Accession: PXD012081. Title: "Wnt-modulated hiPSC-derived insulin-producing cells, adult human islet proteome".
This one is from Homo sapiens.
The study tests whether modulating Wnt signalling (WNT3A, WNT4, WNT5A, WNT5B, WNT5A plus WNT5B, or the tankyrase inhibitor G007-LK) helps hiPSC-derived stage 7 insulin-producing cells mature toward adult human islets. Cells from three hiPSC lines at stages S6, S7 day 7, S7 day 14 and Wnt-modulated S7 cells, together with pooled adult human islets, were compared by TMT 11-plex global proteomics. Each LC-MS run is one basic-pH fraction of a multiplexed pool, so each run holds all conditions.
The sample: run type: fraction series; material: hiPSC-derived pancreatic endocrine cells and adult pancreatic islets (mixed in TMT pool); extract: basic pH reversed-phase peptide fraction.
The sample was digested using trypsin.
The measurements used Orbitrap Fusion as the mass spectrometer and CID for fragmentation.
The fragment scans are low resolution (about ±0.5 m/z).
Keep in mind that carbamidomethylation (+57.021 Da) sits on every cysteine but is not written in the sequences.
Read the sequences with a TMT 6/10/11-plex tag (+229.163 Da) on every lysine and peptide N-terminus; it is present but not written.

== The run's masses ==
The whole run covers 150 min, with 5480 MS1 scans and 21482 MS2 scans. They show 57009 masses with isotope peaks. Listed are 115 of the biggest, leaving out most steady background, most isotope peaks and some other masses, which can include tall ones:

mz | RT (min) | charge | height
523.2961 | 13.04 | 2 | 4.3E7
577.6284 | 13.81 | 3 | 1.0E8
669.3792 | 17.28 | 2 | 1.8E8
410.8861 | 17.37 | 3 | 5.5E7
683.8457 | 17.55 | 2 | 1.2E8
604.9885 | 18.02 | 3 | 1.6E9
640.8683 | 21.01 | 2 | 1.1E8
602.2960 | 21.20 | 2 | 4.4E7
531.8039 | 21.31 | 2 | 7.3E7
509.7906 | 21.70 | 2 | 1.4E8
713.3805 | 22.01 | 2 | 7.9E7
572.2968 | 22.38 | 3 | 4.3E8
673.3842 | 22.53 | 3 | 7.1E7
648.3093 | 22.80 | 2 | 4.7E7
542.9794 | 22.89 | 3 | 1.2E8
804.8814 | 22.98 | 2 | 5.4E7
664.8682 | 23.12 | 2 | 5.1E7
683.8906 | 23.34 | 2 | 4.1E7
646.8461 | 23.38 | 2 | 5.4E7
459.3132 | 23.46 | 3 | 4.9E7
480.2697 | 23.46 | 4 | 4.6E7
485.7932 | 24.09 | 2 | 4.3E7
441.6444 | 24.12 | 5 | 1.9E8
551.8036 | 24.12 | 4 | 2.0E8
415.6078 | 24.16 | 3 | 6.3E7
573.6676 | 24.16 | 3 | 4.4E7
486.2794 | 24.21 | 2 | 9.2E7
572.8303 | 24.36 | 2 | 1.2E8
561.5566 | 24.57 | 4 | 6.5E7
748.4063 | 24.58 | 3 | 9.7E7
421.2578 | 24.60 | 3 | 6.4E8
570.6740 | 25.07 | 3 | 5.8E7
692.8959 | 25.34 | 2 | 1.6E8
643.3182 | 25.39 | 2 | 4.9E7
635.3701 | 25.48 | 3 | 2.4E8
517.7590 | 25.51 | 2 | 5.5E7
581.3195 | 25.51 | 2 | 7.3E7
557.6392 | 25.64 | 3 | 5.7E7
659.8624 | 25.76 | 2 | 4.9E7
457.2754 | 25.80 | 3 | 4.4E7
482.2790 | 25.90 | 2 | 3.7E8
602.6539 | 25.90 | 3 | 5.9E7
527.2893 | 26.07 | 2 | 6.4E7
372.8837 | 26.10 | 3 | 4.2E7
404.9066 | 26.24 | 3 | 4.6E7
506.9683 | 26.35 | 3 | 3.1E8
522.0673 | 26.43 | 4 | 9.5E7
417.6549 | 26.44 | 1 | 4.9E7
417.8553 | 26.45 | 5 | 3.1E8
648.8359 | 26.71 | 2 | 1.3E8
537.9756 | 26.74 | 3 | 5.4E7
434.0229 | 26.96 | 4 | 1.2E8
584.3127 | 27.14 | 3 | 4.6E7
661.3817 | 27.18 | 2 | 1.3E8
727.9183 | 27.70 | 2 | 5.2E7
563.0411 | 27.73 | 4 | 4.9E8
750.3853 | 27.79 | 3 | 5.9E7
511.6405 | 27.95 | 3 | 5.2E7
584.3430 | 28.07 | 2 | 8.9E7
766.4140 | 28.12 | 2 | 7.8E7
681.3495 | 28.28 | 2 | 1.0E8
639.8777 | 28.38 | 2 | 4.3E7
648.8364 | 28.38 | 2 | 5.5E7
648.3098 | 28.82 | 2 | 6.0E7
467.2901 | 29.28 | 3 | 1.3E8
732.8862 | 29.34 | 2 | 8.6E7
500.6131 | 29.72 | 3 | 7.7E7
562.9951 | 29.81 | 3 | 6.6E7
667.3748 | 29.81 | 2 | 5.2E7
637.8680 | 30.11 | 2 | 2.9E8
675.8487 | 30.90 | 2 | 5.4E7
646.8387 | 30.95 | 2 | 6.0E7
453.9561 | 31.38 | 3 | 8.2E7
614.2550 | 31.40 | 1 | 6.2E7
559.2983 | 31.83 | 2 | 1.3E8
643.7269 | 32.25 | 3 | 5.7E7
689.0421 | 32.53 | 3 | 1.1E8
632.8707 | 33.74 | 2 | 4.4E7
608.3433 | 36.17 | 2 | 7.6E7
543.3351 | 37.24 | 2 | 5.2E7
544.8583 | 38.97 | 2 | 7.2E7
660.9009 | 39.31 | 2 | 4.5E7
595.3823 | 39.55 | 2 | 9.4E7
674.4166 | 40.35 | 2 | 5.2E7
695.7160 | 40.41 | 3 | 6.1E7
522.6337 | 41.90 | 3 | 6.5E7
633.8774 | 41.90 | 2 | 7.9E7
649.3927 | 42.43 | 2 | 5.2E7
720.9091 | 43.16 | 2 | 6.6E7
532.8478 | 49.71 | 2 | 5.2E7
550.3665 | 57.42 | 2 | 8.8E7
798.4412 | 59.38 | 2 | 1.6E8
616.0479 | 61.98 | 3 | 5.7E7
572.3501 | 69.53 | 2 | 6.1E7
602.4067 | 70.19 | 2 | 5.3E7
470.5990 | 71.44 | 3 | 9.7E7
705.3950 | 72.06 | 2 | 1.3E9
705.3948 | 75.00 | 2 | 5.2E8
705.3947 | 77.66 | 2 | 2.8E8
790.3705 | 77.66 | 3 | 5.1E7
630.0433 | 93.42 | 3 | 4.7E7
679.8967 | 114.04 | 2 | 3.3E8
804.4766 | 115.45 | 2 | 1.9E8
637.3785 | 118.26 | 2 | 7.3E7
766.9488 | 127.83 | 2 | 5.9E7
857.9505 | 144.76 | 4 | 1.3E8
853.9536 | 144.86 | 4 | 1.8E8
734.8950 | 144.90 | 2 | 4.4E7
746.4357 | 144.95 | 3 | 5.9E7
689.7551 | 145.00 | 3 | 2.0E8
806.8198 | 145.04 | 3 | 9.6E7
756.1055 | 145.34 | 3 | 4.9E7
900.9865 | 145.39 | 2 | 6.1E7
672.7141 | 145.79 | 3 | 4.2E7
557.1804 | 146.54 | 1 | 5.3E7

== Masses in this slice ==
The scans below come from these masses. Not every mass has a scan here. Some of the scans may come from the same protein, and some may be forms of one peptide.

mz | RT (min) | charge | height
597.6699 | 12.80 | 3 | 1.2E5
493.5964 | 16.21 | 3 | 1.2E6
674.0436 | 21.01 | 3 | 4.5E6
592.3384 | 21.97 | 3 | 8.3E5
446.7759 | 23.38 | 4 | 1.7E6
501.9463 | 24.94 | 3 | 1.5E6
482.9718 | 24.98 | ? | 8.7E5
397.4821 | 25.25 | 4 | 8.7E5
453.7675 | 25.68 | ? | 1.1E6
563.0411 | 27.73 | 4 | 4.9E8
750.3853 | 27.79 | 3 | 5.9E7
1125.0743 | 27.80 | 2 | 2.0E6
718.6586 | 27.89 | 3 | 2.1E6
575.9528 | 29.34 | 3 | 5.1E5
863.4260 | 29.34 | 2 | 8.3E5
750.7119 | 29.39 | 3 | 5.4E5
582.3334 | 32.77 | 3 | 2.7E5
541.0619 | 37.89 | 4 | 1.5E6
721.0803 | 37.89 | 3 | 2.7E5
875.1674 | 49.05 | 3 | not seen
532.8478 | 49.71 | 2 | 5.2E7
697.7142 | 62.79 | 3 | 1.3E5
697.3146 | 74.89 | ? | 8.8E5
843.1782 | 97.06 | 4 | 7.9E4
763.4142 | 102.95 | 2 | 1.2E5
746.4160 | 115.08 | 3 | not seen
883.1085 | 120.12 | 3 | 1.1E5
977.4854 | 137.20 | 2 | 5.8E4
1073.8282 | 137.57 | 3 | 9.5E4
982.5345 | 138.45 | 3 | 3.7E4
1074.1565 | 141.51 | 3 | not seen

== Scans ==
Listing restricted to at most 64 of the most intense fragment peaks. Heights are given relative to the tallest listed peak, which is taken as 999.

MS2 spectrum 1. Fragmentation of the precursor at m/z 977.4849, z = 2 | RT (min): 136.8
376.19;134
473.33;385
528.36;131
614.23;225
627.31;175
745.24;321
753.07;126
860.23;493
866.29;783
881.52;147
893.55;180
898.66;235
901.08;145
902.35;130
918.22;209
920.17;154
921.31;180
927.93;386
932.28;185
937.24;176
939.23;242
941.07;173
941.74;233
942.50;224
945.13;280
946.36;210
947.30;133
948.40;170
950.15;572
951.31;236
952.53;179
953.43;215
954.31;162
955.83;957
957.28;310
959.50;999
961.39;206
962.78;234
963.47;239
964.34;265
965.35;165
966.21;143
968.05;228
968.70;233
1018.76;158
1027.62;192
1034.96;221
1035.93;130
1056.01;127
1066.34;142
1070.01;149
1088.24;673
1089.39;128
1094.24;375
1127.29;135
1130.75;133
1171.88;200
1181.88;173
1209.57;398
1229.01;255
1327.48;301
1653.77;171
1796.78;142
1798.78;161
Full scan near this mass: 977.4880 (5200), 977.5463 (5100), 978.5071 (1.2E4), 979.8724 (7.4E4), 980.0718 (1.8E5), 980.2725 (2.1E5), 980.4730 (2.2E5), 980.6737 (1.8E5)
Peak identities: 866.29 [y8] | 1094.24 [y10 +LD] | 1209.57 [y11 +D] | 1653.77 [y15] | 745.24 [b5] | 860.23 [b6 +D] | 1088.24 [b8 +LD] | 964.34 [y9-NH3] | 473.33 [a3] | 965.35 [y9-NH3 iso1] | 1089.39 [b8 iso1]
Top hit: AAEEDDLDSSLASVFR [fairly confident, 90%]
From: Protein NYNRIN (NYNRIN, Q9P2P1)

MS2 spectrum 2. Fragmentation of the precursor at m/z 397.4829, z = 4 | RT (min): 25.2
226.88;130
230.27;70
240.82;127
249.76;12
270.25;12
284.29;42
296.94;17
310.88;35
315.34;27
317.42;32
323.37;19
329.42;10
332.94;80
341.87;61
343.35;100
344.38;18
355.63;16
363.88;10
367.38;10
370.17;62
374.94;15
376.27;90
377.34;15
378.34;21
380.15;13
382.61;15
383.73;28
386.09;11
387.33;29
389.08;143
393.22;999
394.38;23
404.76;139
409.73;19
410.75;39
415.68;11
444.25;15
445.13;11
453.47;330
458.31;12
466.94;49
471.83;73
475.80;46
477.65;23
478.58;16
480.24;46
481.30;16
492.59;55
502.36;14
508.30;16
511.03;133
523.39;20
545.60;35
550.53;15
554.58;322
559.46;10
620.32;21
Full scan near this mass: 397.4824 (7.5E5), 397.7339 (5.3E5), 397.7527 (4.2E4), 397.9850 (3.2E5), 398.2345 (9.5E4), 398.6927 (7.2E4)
Peak identities: 376.27 [y1 +K] | 620.32 [y3 +PF] | 389.08 [y4++ +R] | 453.47 [y5++ +E] | 511.03 [y6++ +D] | 554.58 [y7++ +S] | 343.35 [b1 +I] | 480.24 [b2 +H] | 240.82 [b2++] | 341.87 [b4++ +SD] | 404.76 [b8+++] | 332.94 [b4-H2O++] | 315.34 [a1] | 393.22 [precursor-H2O++++] | 377.34 [y1 iso1] | 481.30 [b2 iso1]
Top hit: IHSDERPFK [confident, 99%]
From: Zinc finger protein 64 (ZFP64, Q9NTW7)

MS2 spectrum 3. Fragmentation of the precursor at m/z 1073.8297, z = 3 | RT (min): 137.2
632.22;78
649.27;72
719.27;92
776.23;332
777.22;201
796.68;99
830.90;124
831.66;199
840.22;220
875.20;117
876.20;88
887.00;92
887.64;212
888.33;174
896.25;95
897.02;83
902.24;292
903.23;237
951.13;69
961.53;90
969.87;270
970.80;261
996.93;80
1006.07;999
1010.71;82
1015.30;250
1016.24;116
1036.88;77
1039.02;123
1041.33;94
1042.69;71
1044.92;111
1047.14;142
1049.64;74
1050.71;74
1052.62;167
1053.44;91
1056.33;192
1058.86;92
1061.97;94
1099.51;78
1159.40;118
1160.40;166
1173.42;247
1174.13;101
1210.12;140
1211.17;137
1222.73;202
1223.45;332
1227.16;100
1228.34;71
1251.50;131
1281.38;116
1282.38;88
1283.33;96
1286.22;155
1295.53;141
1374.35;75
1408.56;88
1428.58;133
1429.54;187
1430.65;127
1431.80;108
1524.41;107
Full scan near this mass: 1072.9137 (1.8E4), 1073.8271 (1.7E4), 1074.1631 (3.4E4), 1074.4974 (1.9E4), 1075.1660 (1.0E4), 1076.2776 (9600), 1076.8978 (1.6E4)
Peak identities: 632.22 [y6] | 719.27 [y7 +S] | 776.23 [y8 +G] | 875.20 [y9 +V] | 1281.38 [y13] | 1428.58 [y14 +F] | 1159.40 [y22++] | 902.24 [b6] | 896.25 [b14++] | 969.87 [b15++ +F] | 1099.51 [b18++ +AMG] | 1222.73 [b20++ +M[+15.9949]V] | 1061.97 [b17-H2O++] | 777.22 [y8 iso1] | 1282.38 [y13 iso1]
Top hit: FSHDADPEVSYNSIFAMGM[+15.9949]VGSGTNNAR [leaning, 75%] / FSHDADPEVSYNSIFAM[+15.9949]GMVGSGTNNAR [doubtful, 15%]
Positional isomers that this scan does not fully resolve.
From: 26S proteasome non-ATPase regulatory subunit 2 (PSMD2, Q13200)

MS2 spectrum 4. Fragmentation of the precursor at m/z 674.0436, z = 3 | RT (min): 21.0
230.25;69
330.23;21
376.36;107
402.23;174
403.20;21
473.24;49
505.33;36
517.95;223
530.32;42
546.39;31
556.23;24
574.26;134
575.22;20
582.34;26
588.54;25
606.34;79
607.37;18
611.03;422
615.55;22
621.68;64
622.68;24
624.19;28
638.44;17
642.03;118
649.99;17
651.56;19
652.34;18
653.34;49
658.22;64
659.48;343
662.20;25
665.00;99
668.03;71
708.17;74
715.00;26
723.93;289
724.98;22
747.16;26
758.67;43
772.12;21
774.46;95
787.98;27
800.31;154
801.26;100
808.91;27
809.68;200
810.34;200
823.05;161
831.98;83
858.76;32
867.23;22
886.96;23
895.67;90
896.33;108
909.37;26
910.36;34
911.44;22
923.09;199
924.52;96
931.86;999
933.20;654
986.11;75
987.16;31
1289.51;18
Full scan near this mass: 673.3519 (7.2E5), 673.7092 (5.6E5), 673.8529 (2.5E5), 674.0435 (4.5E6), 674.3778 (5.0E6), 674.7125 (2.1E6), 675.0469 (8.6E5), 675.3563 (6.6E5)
Peak identities: 376.36 [y1 +K] | 505.33 [y2 +E] | 606.34 [y3 +T] | 517.95 [y5++ +KA] | 582.34 [y6++ +E] | 611.03 [y7++ +G] | 723.93 [y9++ +PE] | 774.46 [y10++ +T] | 810.34 [y11++ +A] | 402.23 [b2 +GD] | 473.24 [b3 +A] | 574.26 [b4 +T] | 800.31 [b6 +PE] | 823.05 [b12++] | 715.00 [y9-H2O++] | 556.23 [b4-H2O] | 653.34 [b5-H2O] | 403.20 [b2 iso1] | 575.22 [b4 iso1] | 607.37 [y3 iso1] | 801.26 [b6 iso1]
Top hit: GDATPEGEKATEK [confident, 99%]
From: Hypoxia up-regulated protein 1 (HYOU1, Q9Y4L1)

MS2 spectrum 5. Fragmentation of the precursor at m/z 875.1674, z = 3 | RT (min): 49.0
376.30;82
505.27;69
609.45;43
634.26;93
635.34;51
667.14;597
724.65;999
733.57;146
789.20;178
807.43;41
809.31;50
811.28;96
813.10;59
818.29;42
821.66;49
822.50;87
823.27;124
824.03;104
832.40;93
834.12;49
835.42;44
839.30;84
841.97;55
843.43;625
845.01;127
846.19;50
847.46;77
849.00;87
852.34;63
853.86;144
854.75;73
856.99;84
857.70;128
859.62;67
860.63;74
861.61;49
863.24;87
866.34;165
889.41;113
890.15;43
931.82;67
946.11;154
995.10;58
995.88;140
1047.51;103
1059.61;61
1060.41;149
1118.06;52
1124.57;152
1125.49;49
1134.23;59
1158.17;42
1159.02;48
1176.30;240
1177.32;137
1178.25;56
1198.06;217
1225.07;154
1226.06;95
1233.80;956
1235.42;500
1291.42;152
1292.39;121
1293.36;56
Peak identities: 376.30 [y1 +K] | 505.27 [y2 +E] | 634.26 [y3 +E] | 1047.51 [y7] | 1291.42 [y9 +DE] | 609.45 [b4++] | 667.14 [b5++ +D] | 724.65 [b6++ +D] | 789.20 [b7++ +E] | 889.41 [b9++ +SN] | 946.11 [b10++ +L] | 995.88 [b11++ +V] | 1060.41 [b12++ +E] | 1124.57 [b13++ +E] | 843.43 [b3-NH3] | 832.40 [b8++ or a3] | 635.34 [y3 iso1] | 1292.39 [y9 iso1]
Top hit: CLKKDDESNLVEEK [confident, 99%]
From: Kinesin light chain 1 (KLC1, Q07866)

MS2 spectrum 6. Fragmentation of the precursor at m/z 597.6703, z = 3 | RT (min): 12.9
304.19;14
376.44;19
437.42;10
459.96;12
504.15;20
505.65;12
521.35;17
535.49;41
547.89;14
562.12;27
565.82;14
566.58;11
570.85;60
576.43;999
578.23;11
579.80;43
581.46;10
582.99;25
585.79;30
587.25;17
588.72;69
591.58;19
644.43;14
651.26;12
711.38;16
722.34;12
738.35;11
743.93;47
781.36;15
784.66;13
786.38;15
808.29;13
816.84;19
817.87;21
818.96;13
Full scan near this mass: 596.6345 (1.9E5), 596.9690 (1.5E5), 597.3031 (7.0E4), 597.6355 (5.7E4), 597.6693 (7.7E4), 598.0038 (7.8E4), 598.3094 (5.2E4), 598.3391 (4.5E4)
Peak identities: 504.15 [y2 +QK] | 535.49 [b9++] | 570.85 [b10++ +A]
Top hit: ARGQGSSPVAM[+15.9949]QK [fairly confident, 90%]
From: Vinculin (VCL, P18206)

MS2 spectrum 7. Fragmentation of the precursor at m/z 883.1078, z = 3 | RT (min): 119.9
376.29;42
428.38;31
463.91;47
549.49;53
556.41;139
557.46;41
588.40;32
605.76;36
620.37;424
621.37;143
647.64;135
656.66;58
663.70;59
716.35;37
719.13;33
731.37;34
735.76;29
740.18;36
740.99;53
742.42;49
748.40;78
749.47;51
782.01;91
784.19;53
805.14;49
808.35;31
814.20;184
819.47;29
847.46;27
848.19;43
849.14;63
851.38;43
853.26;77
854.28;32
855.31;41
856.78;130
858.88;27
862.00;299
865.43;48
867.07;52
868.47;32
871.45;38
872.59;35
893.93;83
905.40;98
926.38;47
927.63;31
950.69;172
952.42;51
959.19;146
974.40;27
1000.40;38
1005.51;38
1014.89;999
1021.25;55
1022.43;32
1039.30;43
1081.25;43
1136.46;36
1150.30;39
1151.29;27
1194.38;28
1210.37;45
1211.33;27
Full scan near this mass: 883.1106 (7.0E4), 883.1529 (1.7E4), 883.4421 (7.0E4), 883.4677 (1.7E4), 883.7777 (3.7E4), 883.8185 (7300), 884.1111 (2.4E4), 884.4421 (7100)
Peak identities: 376.29 [y1 +K] | 620.37 [y3 +PM[+15.9949]] | 748.40 [y4 +Q] | 808.35 [b5] | 605.76 [b8++ +CEI] | 814.20 [b11++ +TWE] | 893.93 [b12++ +C] | 950.69 [b13++ +L] | 1014.89 [b14++ +Q] | 621.37 [y3 iso1]
Top hit: VNDHICEITWECLQPM[+15.9949]K [confident, 99%]
From: Fibronectin type-III domain-containing protein 3A (FNDC3A, Q9Y2H6)

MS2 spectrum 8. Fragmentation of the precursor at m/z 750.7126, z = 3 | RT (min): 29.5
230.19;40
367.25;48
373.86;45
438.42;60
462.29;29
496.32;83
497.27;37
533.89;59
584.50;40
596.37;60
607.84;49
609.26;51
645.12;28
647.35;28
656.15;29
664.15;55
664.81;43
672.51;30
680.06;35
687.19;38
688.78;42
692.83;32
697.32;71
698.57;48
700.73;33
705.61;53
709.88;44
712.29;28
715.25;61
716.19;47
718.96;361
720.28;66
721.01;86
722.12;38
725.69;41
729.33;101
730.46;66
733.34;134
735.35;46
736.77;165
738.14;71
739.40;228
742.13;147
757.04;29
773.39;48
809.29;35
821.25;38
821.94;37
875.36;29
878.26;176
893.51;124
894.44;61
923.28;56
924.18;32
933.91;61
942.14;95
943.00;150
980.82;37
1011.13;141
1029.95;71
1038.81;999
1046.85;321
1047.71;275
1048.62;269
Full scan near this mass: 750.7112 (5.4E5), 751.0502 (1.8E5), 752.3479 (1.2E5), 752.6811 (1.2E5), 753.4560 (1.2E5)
Peak identities: 647.35 [y3 +KDR] | 584.50 [y7++] | 757.04 [y10++ +ANC] | 878.26 [y12++ +LQ[+0.9840]] | 367.25 [b1 +H] | 496.32 [b2 +E] | 609.26 [b3 +L] | 809.29 [b5 +Q[+0.9840]A] | 1038.81 [b13++] | 729.33 [y4-NH3] | 497.27 [b2 iso1]
Top hit: HELQ[+0.9840]ANCYEEVKDR [leaning, 75%] / HELQAN[+0.9840]CYEEVKDR [doubtful, 20%]
Positional isomers that this scan does not fully resolve.
From: Cofilin-1 (CFL1, P23528)

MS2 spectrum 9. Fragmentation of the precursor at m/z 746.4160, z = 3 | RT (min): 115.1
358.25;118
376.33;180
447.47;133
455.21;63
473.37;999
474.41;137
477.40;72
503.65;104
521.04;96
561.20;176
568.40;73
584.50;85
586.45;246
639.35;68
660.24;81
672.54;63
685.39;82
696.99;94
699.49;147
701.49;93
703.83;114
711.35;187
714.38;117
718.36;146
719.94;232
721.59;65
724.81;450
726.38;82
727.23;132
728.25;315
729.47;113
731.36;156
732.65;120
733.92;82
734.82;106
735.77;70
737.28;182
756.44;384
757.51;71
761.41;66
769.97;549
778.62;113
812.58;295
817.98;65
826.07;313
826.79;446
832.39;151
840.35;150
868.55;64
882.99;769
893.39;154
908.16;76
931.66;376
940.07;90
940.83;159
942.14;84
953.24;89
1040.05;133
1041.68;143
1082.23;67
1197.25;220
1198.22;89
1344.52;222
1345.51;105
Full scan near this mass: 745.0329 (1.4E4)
Peak identities: 376.33 [y1 +K] | 473.37 [y2 +P] | 586.45 [y3 +L] | 756.44 [y5 +GL] | 893.39 [y6 +H] | 447.47 [y6++] | 521.04 [y7++ +F] | 940.83 [y15++] | 358.25 [b2 +GA] | 639.35 [b5 +PPS] | 726.38 [b6 +S] | 840.35 [b7 +N] | 477.40 [b8++ +I] | 1344.52 [b11 +EDF] | 769.97 [b13++ +HG] | 826.79 [b14++ +L] | 882.99 [b15++ +L] | 931.66 [b16++ +P] | 568.40 [y3-H2O] | 699.49 [y4 or y10++] | 474.41 [y2 iso1] | 757.51 [y5 iso1] | 1345.51 [b11 iso1]
Top hit: GAPPSSNIEDFHGLLPK [confident, 99%]
From: Matrin-3 (MATR3, P43243)

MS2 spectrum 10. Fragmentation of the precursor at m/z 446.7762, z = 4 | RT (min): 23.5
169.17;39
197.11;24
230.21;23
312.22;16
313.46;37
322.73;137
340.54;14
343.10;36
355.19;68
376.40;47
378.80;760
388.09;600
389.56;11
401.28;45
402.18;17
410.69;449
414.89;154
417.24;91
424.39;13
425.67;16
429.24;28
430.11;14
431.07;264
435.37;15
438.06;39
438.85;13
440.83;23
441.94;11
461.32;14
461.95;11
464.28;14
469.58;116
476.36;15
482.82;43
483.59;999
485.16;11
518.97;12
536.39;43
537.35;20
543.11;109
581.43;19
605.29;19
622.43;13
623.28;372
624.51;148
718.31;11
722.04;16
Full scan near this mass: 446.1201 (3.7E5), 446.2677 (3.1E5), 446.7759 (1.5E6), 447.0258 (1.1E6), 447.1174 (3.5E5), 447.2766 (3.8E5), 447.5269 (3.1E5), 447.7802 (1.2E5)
Peak identities: 376.40 [y1 +K] | 536.39 [y2 +C] | 623.28 [y3 +S] | 410.69 [y5++ +PV] | 414.89 [b4++] | 483.59 [b5++ +H] | 322.73 [b5+++] | 388.09 [b7+++ +PV] | 417.24 [b8+++ +S] | 401.28 [y5-H2O++] | 537.35 [y2 iso1]
Top hit: ALGKHPVSCK [confident, 99%]
From: Hydroxyacyl-coenzyme A dehydrogenase, mitochondrial (HADH, Q16836)

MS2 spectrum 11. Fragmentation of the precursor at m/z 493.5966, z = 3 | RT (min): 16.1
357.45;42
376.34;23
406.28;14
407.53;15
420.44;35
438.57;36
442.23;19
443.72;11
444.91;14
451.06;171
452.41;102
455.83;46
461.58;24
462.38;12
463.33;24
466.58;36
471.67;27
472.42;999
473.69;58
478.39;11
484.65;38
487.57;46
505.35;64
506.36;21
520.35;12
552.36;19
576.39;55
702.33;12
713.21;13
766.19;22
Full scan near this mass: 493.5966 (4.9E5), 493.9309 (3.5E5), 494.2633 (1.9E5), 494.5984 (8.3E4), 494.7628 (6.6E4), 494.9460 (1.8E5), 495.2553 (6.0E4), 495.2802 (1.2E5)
Peak identities: 376.34 [y1 +K] | 505.35 [y2 +E] | 576.39 [y3 +A] | 357.45 [y4++ +H] | 452.41 [b5++]
Top hit: M[+15.9949]ELM[+15.9949]HAEK [confident, 99%]
From: U3 small nucleolar RNA-associated protein 6 homolog (UTP6, Q9NYH9)

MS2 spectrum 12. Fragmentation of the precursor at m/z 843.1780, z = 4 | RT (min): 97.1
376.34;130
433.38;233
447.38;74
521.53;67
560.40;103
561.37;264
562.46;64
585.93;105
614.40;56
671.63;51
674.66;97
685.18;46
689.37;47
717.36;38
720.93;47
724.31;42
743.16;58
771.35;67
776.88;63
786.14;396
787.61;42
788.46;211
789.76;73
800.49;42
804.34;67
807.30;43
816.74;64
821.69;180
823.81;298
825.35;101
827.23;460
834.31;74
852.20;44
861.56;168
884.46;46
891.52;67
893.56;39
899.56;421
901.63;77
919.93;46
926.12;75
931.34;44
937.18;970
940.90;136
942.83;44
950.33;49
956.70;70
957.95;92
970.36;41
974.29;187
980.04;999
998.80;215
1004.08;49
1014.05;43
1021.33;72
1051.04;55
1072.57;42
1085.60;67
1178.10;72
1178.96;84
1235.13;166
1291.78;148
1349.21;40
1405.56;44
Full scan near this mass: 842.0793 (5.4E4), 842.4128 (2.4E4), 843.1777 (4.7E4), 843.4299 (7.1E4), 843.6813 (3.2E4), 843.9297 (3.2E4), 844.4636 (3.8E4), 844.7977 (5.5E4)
Peak identities: 376.34 [y1 +K] | 433.38 [y2 +G] | 561.37 [y3 +Q] | 674.66 [y4 +L] | 788.46 [y5 +N] | 901.63 [y6 +I] | 585.93 [b7++] | 827.23 [b12++] | 891.52 [b13++ +E] | 940.90 [b14++ +V] | 1085.60 [b16++ +CE] | 1178.96 [b18++ +GE] | 1235.13 [b19++ +L] | 823.81 [b19+++] | 1291.78 [b20++ +I] | 861.56 [b20+++] | 899.56 [b21+++ +N] | 937.18 [b22+++ +L] | 980.04 [b23+++ +Q] | 786.14 [b18+++ or y12-H2O++] | 562.46 [y3 iso1]
Top hit: EREHNFQPGDNVEVCEGELINLQGK [confident, 99%]
From: Transcription elongation factor SPT5 (SUPT5H, O00267)

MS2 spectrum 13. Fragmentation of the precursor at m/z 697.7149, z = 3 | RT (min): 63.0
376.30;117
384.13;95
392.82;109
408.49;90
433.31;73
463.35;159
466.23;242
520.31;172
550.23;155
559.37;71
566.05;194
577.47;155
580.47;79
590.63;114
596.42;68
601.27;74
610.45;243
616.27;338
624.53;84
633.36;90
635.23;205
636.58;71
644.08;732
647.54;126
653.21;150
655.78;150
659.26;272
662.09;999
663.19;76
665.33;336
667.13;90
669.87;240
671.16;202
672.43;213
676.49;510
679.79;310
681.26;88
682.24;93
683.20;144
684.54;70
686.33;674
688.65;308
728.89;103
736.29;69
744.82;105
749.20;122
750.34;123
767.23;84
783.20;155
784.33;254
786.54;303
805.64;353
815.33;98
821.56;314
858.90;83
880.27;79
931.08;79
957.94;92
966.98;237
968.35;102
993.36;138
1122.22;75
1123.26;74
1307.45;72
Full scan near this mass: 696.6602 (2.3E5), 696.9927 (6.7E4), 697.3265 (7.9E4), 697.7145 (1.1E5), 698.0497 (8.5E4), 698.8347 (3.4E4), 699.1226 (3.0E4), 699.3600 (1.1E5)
Peak identities: 376.30 [y1 +K] | 463.35 [y2 +S] | 550.23 [y3 +S] | 784.33 [y5 +PH] | 392.82 [y5++] | 466.23 [y10+++] | 805.64 [y12++ +VD] | 767.23 [b5] | 384.13 [b5++] | 880.27 [b6 +L] | 993.36 [b7 +L] | 590.63 [b8++ +W] | 815.33 [b12++] | 858.90 [b13++ +S] | 749.20 [b5-H2O]
Top hit: HDVDALLWQPHSSK [fairly confident, 90%]
From: NudC domain-containing protein 1 (NUDCD1, Q96RS6)

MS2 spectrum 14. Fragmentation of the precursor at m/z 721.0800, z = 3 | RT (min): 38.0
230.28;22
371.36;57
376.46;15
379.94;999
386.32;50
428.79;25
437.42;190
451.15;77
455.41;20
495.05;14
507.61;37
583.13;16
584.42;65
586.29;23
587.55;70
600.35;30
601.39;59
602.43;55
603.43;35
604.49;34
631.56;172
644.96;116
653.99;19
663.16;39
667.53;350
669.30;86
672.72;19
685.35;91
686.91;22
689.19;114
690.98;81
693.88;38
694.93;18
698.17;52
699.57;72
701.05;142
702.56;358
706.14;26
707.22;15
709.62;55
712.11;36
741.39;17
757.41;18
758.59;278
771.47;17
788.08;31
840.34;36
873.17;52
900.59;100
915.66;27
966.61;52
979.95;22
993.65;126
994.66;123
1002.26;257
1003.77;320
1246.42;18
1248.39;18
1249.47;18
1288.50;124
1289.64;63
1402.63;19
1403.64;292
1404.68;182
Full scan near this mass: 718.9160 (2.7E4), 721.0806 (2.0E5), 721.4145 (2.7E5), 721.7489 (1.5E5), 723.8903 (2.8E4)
Peak identities: 758.59 [y4] | 379.94 [y4++] | 437.42 [y5++ +D] | 631.56 [y8++ +LCD] | 788.08 [y11++ +IAE] | 386.32 [b3++ +KIA] | 900.59 [b4 +E] | 507.61 [b5++ +L] | 1288.50 [b7 +CD] | 644.96 [b7++] | 1403.64 [b8 +D] | 702.56 [b8++] | 686.91 [y9-H2O++] | 1289.64 [b7 iso1] | 1404.68 [b8 iso1]
Top hit: KIAELCDDPKER [confident, 99%]
From: Vinculin (VCL, P18206)

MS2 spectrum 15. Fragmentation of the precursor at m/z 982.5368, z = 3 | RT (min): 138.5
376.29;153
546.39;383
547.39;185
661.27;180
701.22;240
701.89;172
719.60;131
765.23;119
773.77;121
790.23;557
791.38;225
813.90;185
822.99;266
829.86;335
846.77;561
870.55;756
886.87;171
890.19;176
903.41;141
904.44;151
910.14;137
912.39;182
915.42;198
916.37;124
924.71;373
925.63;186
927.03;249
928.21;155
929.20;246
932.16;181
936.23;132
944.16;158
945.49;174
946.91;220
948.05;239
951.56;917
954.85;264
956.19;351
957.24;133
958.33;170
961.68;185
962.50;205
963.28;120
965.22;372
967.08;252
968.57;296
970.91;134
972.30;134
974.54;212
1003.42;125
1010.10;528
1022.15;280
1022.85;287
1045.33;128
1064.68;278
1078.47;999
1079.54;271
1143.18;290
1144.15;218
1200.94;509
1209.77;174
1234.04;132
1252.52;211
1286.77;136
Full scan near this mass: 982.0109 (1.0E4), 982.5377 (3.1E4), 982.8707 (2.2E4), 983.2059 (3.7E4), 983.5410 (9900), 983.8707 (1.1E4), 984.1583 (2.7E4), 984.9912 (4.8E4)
Peak identities: 376.29 [y1 +K] | 546.39 [y3 +GI] | 661.27 [y4 +N[+0.9840]] | 790.23 [y5 +E] | 903.41 [y6 +L] | 974.54 [y7 +A] | 829.86 [b10++] | 1022.15 [b14++] | 1078.47 [b15++ +L] | 1143.18 [b16++ +E] | 1200.94 [b17++ +N[+0.9840]] | 547.39 [y3 iso1] | 791.38 [y5 iso1]
Top hit: VDKIEELDQENEAALEN[+0.9840]GIK [fairly confident, 95%]
From: Matrin-3 (MATR3, P43243)

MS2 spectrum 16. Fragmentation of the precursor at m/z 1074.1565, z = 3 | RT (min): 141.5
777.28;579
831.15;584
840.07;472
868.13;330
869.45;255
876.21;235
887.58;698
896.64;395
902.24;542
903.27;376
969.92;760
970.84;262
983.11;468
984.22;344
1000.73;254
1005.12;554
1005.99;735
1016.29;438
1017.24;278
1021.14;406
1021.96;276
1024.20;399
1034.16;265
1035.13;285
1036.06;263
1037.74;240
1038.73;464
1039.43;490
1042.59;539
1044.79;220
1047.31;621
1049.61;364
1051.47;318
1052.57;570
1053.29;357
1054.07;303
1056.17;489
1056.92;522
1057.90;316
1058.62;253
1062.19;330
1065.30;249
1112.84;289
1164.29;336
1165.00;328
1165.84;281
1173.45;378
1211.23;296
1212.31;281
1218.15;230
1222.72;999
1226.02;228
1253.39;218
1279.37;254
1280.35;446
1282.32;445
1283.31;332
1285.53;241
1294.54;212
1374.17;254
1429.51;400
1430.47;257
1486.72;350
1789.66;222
Peak identities: 777.28 [y8] | 876.21 [y9 +V] | 1211.23 [y12 +MGM[+15.9949]] | 1282.32 [y13 +A] | 1429.51 [y14 +F] | 1047.31 [y20++] | 1253.39 [y24++] | 902.24 [b6] | 840.07 [b13++] | 896.64 [b14++ +I] | 969.92 [b15++ +F] | 1173.45 [b19++] | 1222.72 [b20++ +V] | 1294.54 [b22++ +GS] | 1285.53 [b22-H2O++] | 903.27 [b6 iso1] | 1212.31 [y12 iso1] | 1283.31 [y13 iso1] | 1430.47 [y14 iso1]
Top hit: FSHDADPEVSYNSIFAMGM[+15.9949]VGSGTN[+0.9840]NAR [tentative, 55%] / FSHDADPEVSYNSIFAM[+15.9949]GMVGSGTN[+0.9840]NAR [doubtful, 15%] / FSHDADPEVSYNSIFAM[+15.9949]GMVGSGTNN[+0.9840]AR [doubtful, 15%]
Positional isomers that this scan does not fully resolve.
From: 26S proteasome non-ATPase regulatory subunit 2 (PSMD2, Q13200)

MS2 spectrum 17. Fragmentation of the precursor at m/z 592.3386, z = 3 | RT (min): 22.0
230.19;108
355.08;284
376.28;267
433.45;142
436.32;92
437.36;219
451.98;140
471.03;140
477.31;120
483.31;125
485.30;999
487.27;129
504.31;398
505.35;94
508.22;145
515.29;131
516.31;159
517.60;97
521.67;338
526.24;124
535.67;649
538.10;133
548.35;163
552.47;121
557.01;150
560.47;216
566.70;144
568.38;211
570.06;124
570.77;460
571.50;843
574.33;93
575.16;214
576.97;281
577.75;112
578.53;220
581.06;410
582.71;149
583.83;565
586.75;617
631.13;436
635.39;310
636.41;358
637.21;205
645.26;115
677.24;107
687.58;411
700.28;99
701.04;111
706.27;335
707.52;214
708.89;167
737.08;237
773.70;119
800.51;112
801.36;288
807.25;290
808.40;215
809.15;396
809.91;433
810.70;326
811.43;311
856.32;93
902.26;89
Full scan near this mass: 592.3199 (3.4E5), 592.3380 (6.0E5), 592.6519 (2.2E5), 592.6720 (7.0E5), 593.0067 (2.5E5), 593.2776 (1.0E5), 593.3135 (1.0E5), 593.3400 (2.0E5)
Against scan 6, this peptide measures about 16.00 Da lighter. The peaks in common include scan 6's b9++, b10++ and y2.
Peak identities: 376.28 [y1 +K] | 504.31 [y2 +Q] | 635.39 [y3 +M] | 706.27 [y4 +A] | 451.98 [y6++ +PV] | 631.13 [y10++] | 437.36 [b7++] | 535.67 [b9++ +PV] | 570.77 [b10++ +A] | 636.41 [b11++ +M] | 700.28 [b12++ +Q] | 586.75 [precursor-H2O+++] | 505.35 [y2 iso1]
Top hit: ARGQGSSPVAMQK [confident, 99%]
From: Vinculin (VCL, P18206)

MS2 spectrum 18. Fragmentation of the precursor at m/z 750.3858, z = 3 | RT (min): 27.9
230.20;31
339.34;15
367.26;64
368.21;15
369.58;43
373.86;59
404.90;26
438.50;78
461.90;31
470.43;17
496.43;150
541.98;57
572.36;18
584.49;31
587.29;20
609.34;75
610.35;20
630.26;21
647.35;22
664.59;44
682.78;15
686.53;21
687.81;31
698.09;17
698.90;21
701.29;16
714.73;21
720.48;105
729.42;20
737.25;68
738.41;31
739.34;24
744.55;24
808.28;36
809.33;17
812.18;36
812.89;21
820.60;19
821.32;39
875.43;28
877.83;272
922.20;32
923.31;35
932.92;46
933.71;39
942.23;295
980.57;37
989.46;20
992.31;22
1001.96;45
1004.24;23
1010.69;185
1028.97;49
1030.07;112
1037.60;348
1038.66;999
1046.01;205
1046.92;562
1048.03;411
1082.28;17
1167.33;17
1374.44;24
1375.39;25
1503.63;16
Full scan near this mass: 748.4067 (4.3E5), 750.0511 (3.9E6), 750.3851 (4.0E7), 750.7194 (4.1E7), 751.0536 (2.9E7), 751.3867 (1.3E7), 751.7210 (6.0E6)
Peak identities: 647.35 [y3 +KDR] | 373.86 [y4++ +V] | 875.43 [y5 +E] | 438.50 [y5++] | 584.49 [y7++ +YE] | 664.59 [y8++ +C] | 877.83 [y12++] | 942.23 [y13++ +E] | 367.26 [b1 +H] | 496.43 [b2 +E] | 609.34 [b3 +L] | 737.25 [b4 +Q] | 808.28 [b5 +A] | 404.90 [b5++] | 461.90 [b6++ +N] | 687.81 [b9++ +CYE] | 1503.63 [b10 +E] | 980.57 [b12++ +VK] | 1037.60 [b13++ +D] | 720.48 [b4-NH3] | 1028.97 [b13-H2O++] | 368.21 [b1 iso1] | 610.35 [b3 iso1] | 738.41 [b4 iso1] | 809.33 [b5 iso1]
Top hit: HELQANCYEEVKDR [confident, 99%]
From: Cofilin-1 (CFL1, P23528)

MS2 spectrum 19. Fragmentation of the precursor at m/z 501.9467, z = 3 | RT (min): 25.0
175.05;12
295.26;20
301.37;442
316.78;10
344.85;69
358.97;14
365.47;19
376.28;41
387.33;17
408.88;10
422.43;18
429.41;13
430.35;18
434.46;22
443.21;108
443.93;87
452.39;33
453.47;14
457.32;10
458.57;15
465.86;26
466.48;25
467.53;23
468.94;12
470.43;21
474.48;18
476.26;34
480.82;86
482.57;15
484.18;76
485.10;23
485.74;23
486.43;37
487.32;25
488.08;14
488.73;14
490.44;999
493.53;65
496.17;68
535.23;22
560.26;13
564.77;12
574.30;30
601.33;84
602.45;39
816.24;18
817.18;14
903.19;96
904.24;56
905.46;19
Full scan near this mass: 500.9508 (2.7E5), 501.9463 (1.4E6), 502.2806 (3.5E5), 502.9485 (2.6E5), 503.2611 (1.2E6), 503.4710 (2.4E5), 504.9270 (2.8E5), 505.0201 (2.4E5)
Peak identities: 376.28 [y1 +K] | 601.33 [y3 +PQ] | 301.37 [y3++] | 344.85 [y4++ +S] | 535.23 [b3 +MSS] | 903.19 [b7] | 452.39 [b7++] | 476.26 [y7-H2O++] | 443.21 [b7-H2O++] | 496.17 [precursor-H2O+++] | 602.45 [y3 iso1] | 904.24 [b7 iso1]
Top hit: MSSPPSSPQK [fairly confident, 90%]
From: Fibronectin type-III domain-containing protein 3A (FNDC3A, Q9Y2H6)

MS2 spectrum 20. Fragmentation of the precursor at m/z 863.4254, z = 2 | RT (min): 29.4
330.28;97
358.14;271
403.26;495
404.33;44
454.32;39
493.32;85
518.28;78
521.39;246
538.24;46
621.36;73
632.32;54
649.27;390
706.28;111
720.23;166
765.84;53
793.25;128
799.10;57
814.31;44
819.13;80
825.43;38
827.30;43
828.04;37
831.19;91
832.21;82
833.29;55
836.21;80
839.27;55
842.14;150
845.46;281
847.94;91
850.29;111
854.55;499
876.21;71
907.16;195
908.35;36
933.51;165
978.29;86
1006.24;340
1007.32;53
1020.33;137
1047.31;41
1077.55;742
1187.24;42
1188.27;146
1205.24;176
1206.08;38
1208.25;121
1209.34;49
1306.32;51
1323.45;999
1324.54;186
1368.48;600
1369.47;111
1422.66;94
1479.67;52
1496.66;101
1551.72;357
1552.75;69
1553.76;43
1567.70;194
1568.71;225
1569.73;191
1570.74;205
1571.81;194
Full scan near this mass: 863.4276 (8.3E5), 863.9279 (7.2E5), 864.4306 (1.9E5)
Peak identities: 403.26 [y3 +VER] | 518.28 [y4 +D] | 720.23 [y6 +AM] | 819.13 [y7 +V] | 876.21 [y8 +G] | 933.51 [y9 +G] | 1020.33 [y10 +S] | 1205.24 [y12 +QG] | 1368.48 [y13 +Y] | 358.14 [b1 +Q] | 521.39 [b2 +Y] | 706.28 [b4 +QG] | 793.25 [b5 +S] | 850.29 [b6 +G] | 907.16 [b7 +G] | 1006.24 [b8 +V] | 1323.45 [b11 +AMD] | 1422.66 [b12 +V] | 1551.72 [b13 +E] | 1306.32 [b11-NH3] | 330.28 [a1] | 493.32 [a2] | 621.36 [a3] | 649.27 [y5 or b3] | 1077.55 [y11 or b9] | 854.55 [precursor-H2O++] | 404.33 [y3 iso1] | 908.35 [b7 iso1] | 1007.32 [b8 iso1] | 1206.08 [y12 iso1] | 1324.54 [b11 iso1] | 1369.47 [y13 iso1] | 1552.75 [b13 iso1]
Top hit: QYQGSGGVAMDVER [confident, 99%]
From: Transmembrane protein 222 (TMEM222, Q9H0R3)

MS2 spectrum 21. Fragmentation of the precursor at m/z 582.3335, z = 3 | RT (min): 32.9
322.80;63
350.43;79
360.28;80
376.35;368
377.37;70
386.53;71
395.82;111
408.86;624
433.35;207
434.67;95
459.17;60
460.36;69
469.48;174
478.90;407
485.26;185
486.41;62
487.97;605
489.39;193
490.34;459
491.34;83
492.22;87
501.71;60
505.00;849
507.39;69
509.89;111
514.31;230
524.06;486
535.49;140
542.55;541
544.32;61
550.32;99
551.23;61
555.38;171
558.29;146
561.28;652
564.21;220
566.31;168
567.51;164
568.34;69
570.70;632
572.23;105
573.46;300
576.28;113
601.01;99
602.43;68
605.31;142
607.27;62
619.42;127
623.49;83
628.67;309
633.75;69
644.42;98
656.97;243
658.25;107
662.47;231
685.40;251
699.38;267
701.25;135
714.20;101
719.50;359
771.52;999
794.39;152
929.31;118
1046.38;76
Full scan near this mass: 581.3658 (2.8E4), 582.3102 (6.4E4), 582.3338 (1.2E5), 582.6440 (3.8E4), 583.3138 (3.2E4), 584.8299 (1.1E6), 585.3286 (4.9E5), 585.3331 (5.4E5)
Peak identities: 376.35 [y1 +K] | 489.39 [y2 +L] | 602.43 [y3 +L] | 699.38 [y4 +P] | 350.43 [y4++] | 386.53 [b1 +R] | 644.42 [b3 +EE] | 322.80 [b3++] | 701.25 [b4 +G] | 408.86 [b5++ +D] | 459.17 [b6++ +T] | 1046.38 [b7 +E] | 524.06 [b7++] | 572.23 [b8++ +P] | 628.67 [b9++ +L] | 685.40 [b10++ +L] | 377.37 [y1 iso1]
Top hit: REEGDTEPLLK [confident, 99%]
From: Capping protein-inhibiting regulator of actin dynamics (CRACD, Q6ZU35)

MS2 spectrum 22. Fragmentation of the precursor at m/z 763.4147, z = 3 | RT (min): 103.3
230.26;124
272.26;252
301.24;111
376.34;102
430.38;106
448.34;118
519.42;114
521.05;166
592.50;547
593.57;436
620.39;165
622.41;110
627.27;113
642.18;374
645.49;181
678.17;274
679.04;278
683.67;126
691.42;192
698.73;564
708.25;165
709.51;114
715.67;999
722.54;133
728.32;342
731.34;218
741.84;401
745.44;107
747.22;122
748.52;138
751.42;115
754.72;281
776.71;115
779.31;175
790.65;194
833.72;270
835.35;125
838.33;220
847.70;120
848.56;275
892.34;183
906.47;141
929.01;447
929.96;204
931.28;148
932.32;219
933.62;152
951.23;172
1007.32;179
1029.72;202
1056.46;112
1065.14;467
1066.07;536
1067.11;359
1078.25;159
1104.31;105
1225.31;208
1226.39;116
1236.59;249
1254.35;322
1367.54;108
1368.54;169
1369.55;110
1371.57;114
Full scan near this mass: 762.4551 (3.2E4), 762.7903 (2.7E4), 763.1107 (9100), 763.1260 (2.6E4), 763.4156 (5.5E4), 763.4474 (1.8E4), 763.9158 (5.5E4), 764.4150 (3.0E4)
Peak identities: no ion series assigned
Top hit: not identified

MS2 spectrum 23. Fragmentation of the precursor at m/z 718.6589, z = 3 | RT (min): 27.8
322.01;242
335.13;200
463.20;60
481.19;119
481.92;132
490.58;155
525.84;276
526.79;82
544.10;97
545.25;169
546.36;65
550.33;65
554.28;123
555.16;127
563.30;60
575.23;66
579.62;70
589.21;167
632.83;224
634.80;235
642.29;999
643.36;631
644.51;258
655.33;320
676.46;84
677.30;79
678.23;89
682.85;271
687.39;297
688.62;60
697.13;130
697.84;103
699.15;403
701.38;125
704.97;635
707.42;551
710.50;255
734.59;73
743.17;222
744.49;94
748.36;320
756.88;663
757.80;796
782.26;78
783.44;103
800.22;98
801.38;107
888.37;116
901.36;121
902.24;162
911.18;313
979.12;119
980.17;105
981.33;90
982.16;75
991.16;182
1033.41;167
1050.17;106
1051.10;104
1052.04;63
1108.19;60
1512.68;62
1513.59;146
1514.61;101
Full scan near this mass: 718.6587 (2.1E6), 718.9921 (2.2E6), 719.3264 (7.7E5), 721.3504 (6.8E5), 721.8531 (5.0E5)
Peak identities: 335.13 [y2 +CR] | 545.25 [y4 +PI] | 642.29 [y5 +P] | 743.17 [y6 +T] | 800.22 [y7 +G] | 575.23 [b4] | 525.84 [b9++] | 554.28 [b10++ +G] | 1512.68 [b14] | 756.88 [b14++] | 783.44 [y7-NH3] | 901.36 [b17-H2O++] | 678.23 [b12++ or a5] | 546.36 [y4 iso1]
Top hit: GNSSMDSAAGCSGTPPICR [fairly confident, 90%]
From: Neurofibromin (NF1, P21359)

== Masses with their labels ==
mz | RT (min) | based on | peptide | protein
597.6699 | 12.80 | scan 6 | ARGQGSSPVAM[+15.9949]QK | VCL
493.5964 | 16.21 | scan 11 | M[+15.9949]ELM[+15.9949]HAEK | UTP6
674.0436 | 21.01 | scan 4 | GDATPEGEKATEK | HYOU1
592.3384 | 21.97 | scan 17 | ARGQGSSPVAMQK | VCL
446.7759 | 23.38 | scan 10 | ALGKHPVSCK | HADH
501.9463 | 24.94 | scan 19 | MSSPPSSPQK | FNDC3A
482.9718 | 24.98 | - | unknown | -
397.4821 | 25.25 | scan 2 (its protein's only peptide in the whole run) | IHSDERPFK | ZFP64 (rests on one peptide)
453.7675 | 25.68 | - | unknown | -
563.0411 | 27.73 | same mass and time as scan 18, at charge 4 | HELQANCYEEVKDR | CFL1
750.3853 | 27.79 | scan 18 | HELQANCYEEVKDR | CFL1
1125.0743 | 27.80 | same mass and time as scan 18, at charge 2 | HELQANCYEEVKDR | CFL1
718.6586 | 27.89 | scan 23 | GNSSMDSAAGCSGTPPICR | NF1
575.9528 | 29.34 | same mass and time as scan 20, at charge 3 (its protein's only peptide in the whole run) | QYQGSGGVAMDVER | TMEM222 (rests on one peptide)
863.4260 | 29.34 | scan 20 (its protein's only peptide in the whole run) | QYQGSGGVAMDVER | TMEM222 (rests on one peptide)
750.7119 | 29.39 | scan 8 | HELQ[+0.9840]ANCYEEVKDR (site uncertain) | CFL1
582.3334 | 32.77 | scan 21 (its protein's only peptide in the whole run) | REEGDTEPLLK | CRACD (rests on one peptide)
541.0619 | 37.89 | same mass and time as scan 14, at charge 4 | KIAELCDDPKER | VCL
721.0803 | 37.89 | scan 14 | KIAELCDDPKER | VCL
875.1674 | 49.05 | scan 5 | CLKKDDESNLVEEK | KLC1
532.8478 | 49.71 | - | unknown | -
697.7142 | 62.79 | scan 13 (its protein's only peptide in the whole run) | HDVDALLWQPHSSK | NUDCD1 (rests on one peptide)
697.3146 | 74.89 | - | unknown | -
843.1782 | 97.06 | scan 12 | EREHNFQPGDNVEVCEGELINLQGK | SUPT5H
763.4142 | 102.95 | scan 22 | unknown | -
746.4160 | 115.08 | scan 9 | GAPPSSNIEDFHGLLPK | MATR3
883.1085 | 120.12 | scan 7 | VNDHICEITWECLQPM[+15.9949]K | FNDC3A
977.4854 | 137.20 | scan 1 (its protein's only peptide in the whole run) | AAEEDDLDSSLASVFR | NYNRIN (rests on one peptide)
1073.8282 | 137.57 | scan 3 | FSHDADPEVSYNSIFAMGM[+15.9949]VGSGTNNAR (site uncertain) | PSMD2
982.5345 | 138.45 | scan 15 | VDKIEELDQENEAALEN[+0.9840]GIK | MATR3
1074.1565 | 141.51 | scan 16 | FSHDADPEVSYNSIFAMGM[+15.9949]VGSGTN[+0.9840]NAR (site uncertain) | PSMD2

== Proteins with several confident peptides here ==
- Scans 6, 14 and 17: 2 peptides of Vinculin (VCL, P18206). These scans cover residues 340-352 and 417-428 of its 1134 residues.
- Scans 7 and 19: 2 peptides of Fibronectin type-III domain-containing protein 3A (FNDC3A, Q9Y2H6). These scans cover residues 201-210 and 1058-1074 of its 1198 residues.
- Scans 9 and 15: 2 peptides of Matrin-3 (MATR3, P43243). These scans cover residues 271-287 and 717-736 of its 847 residues.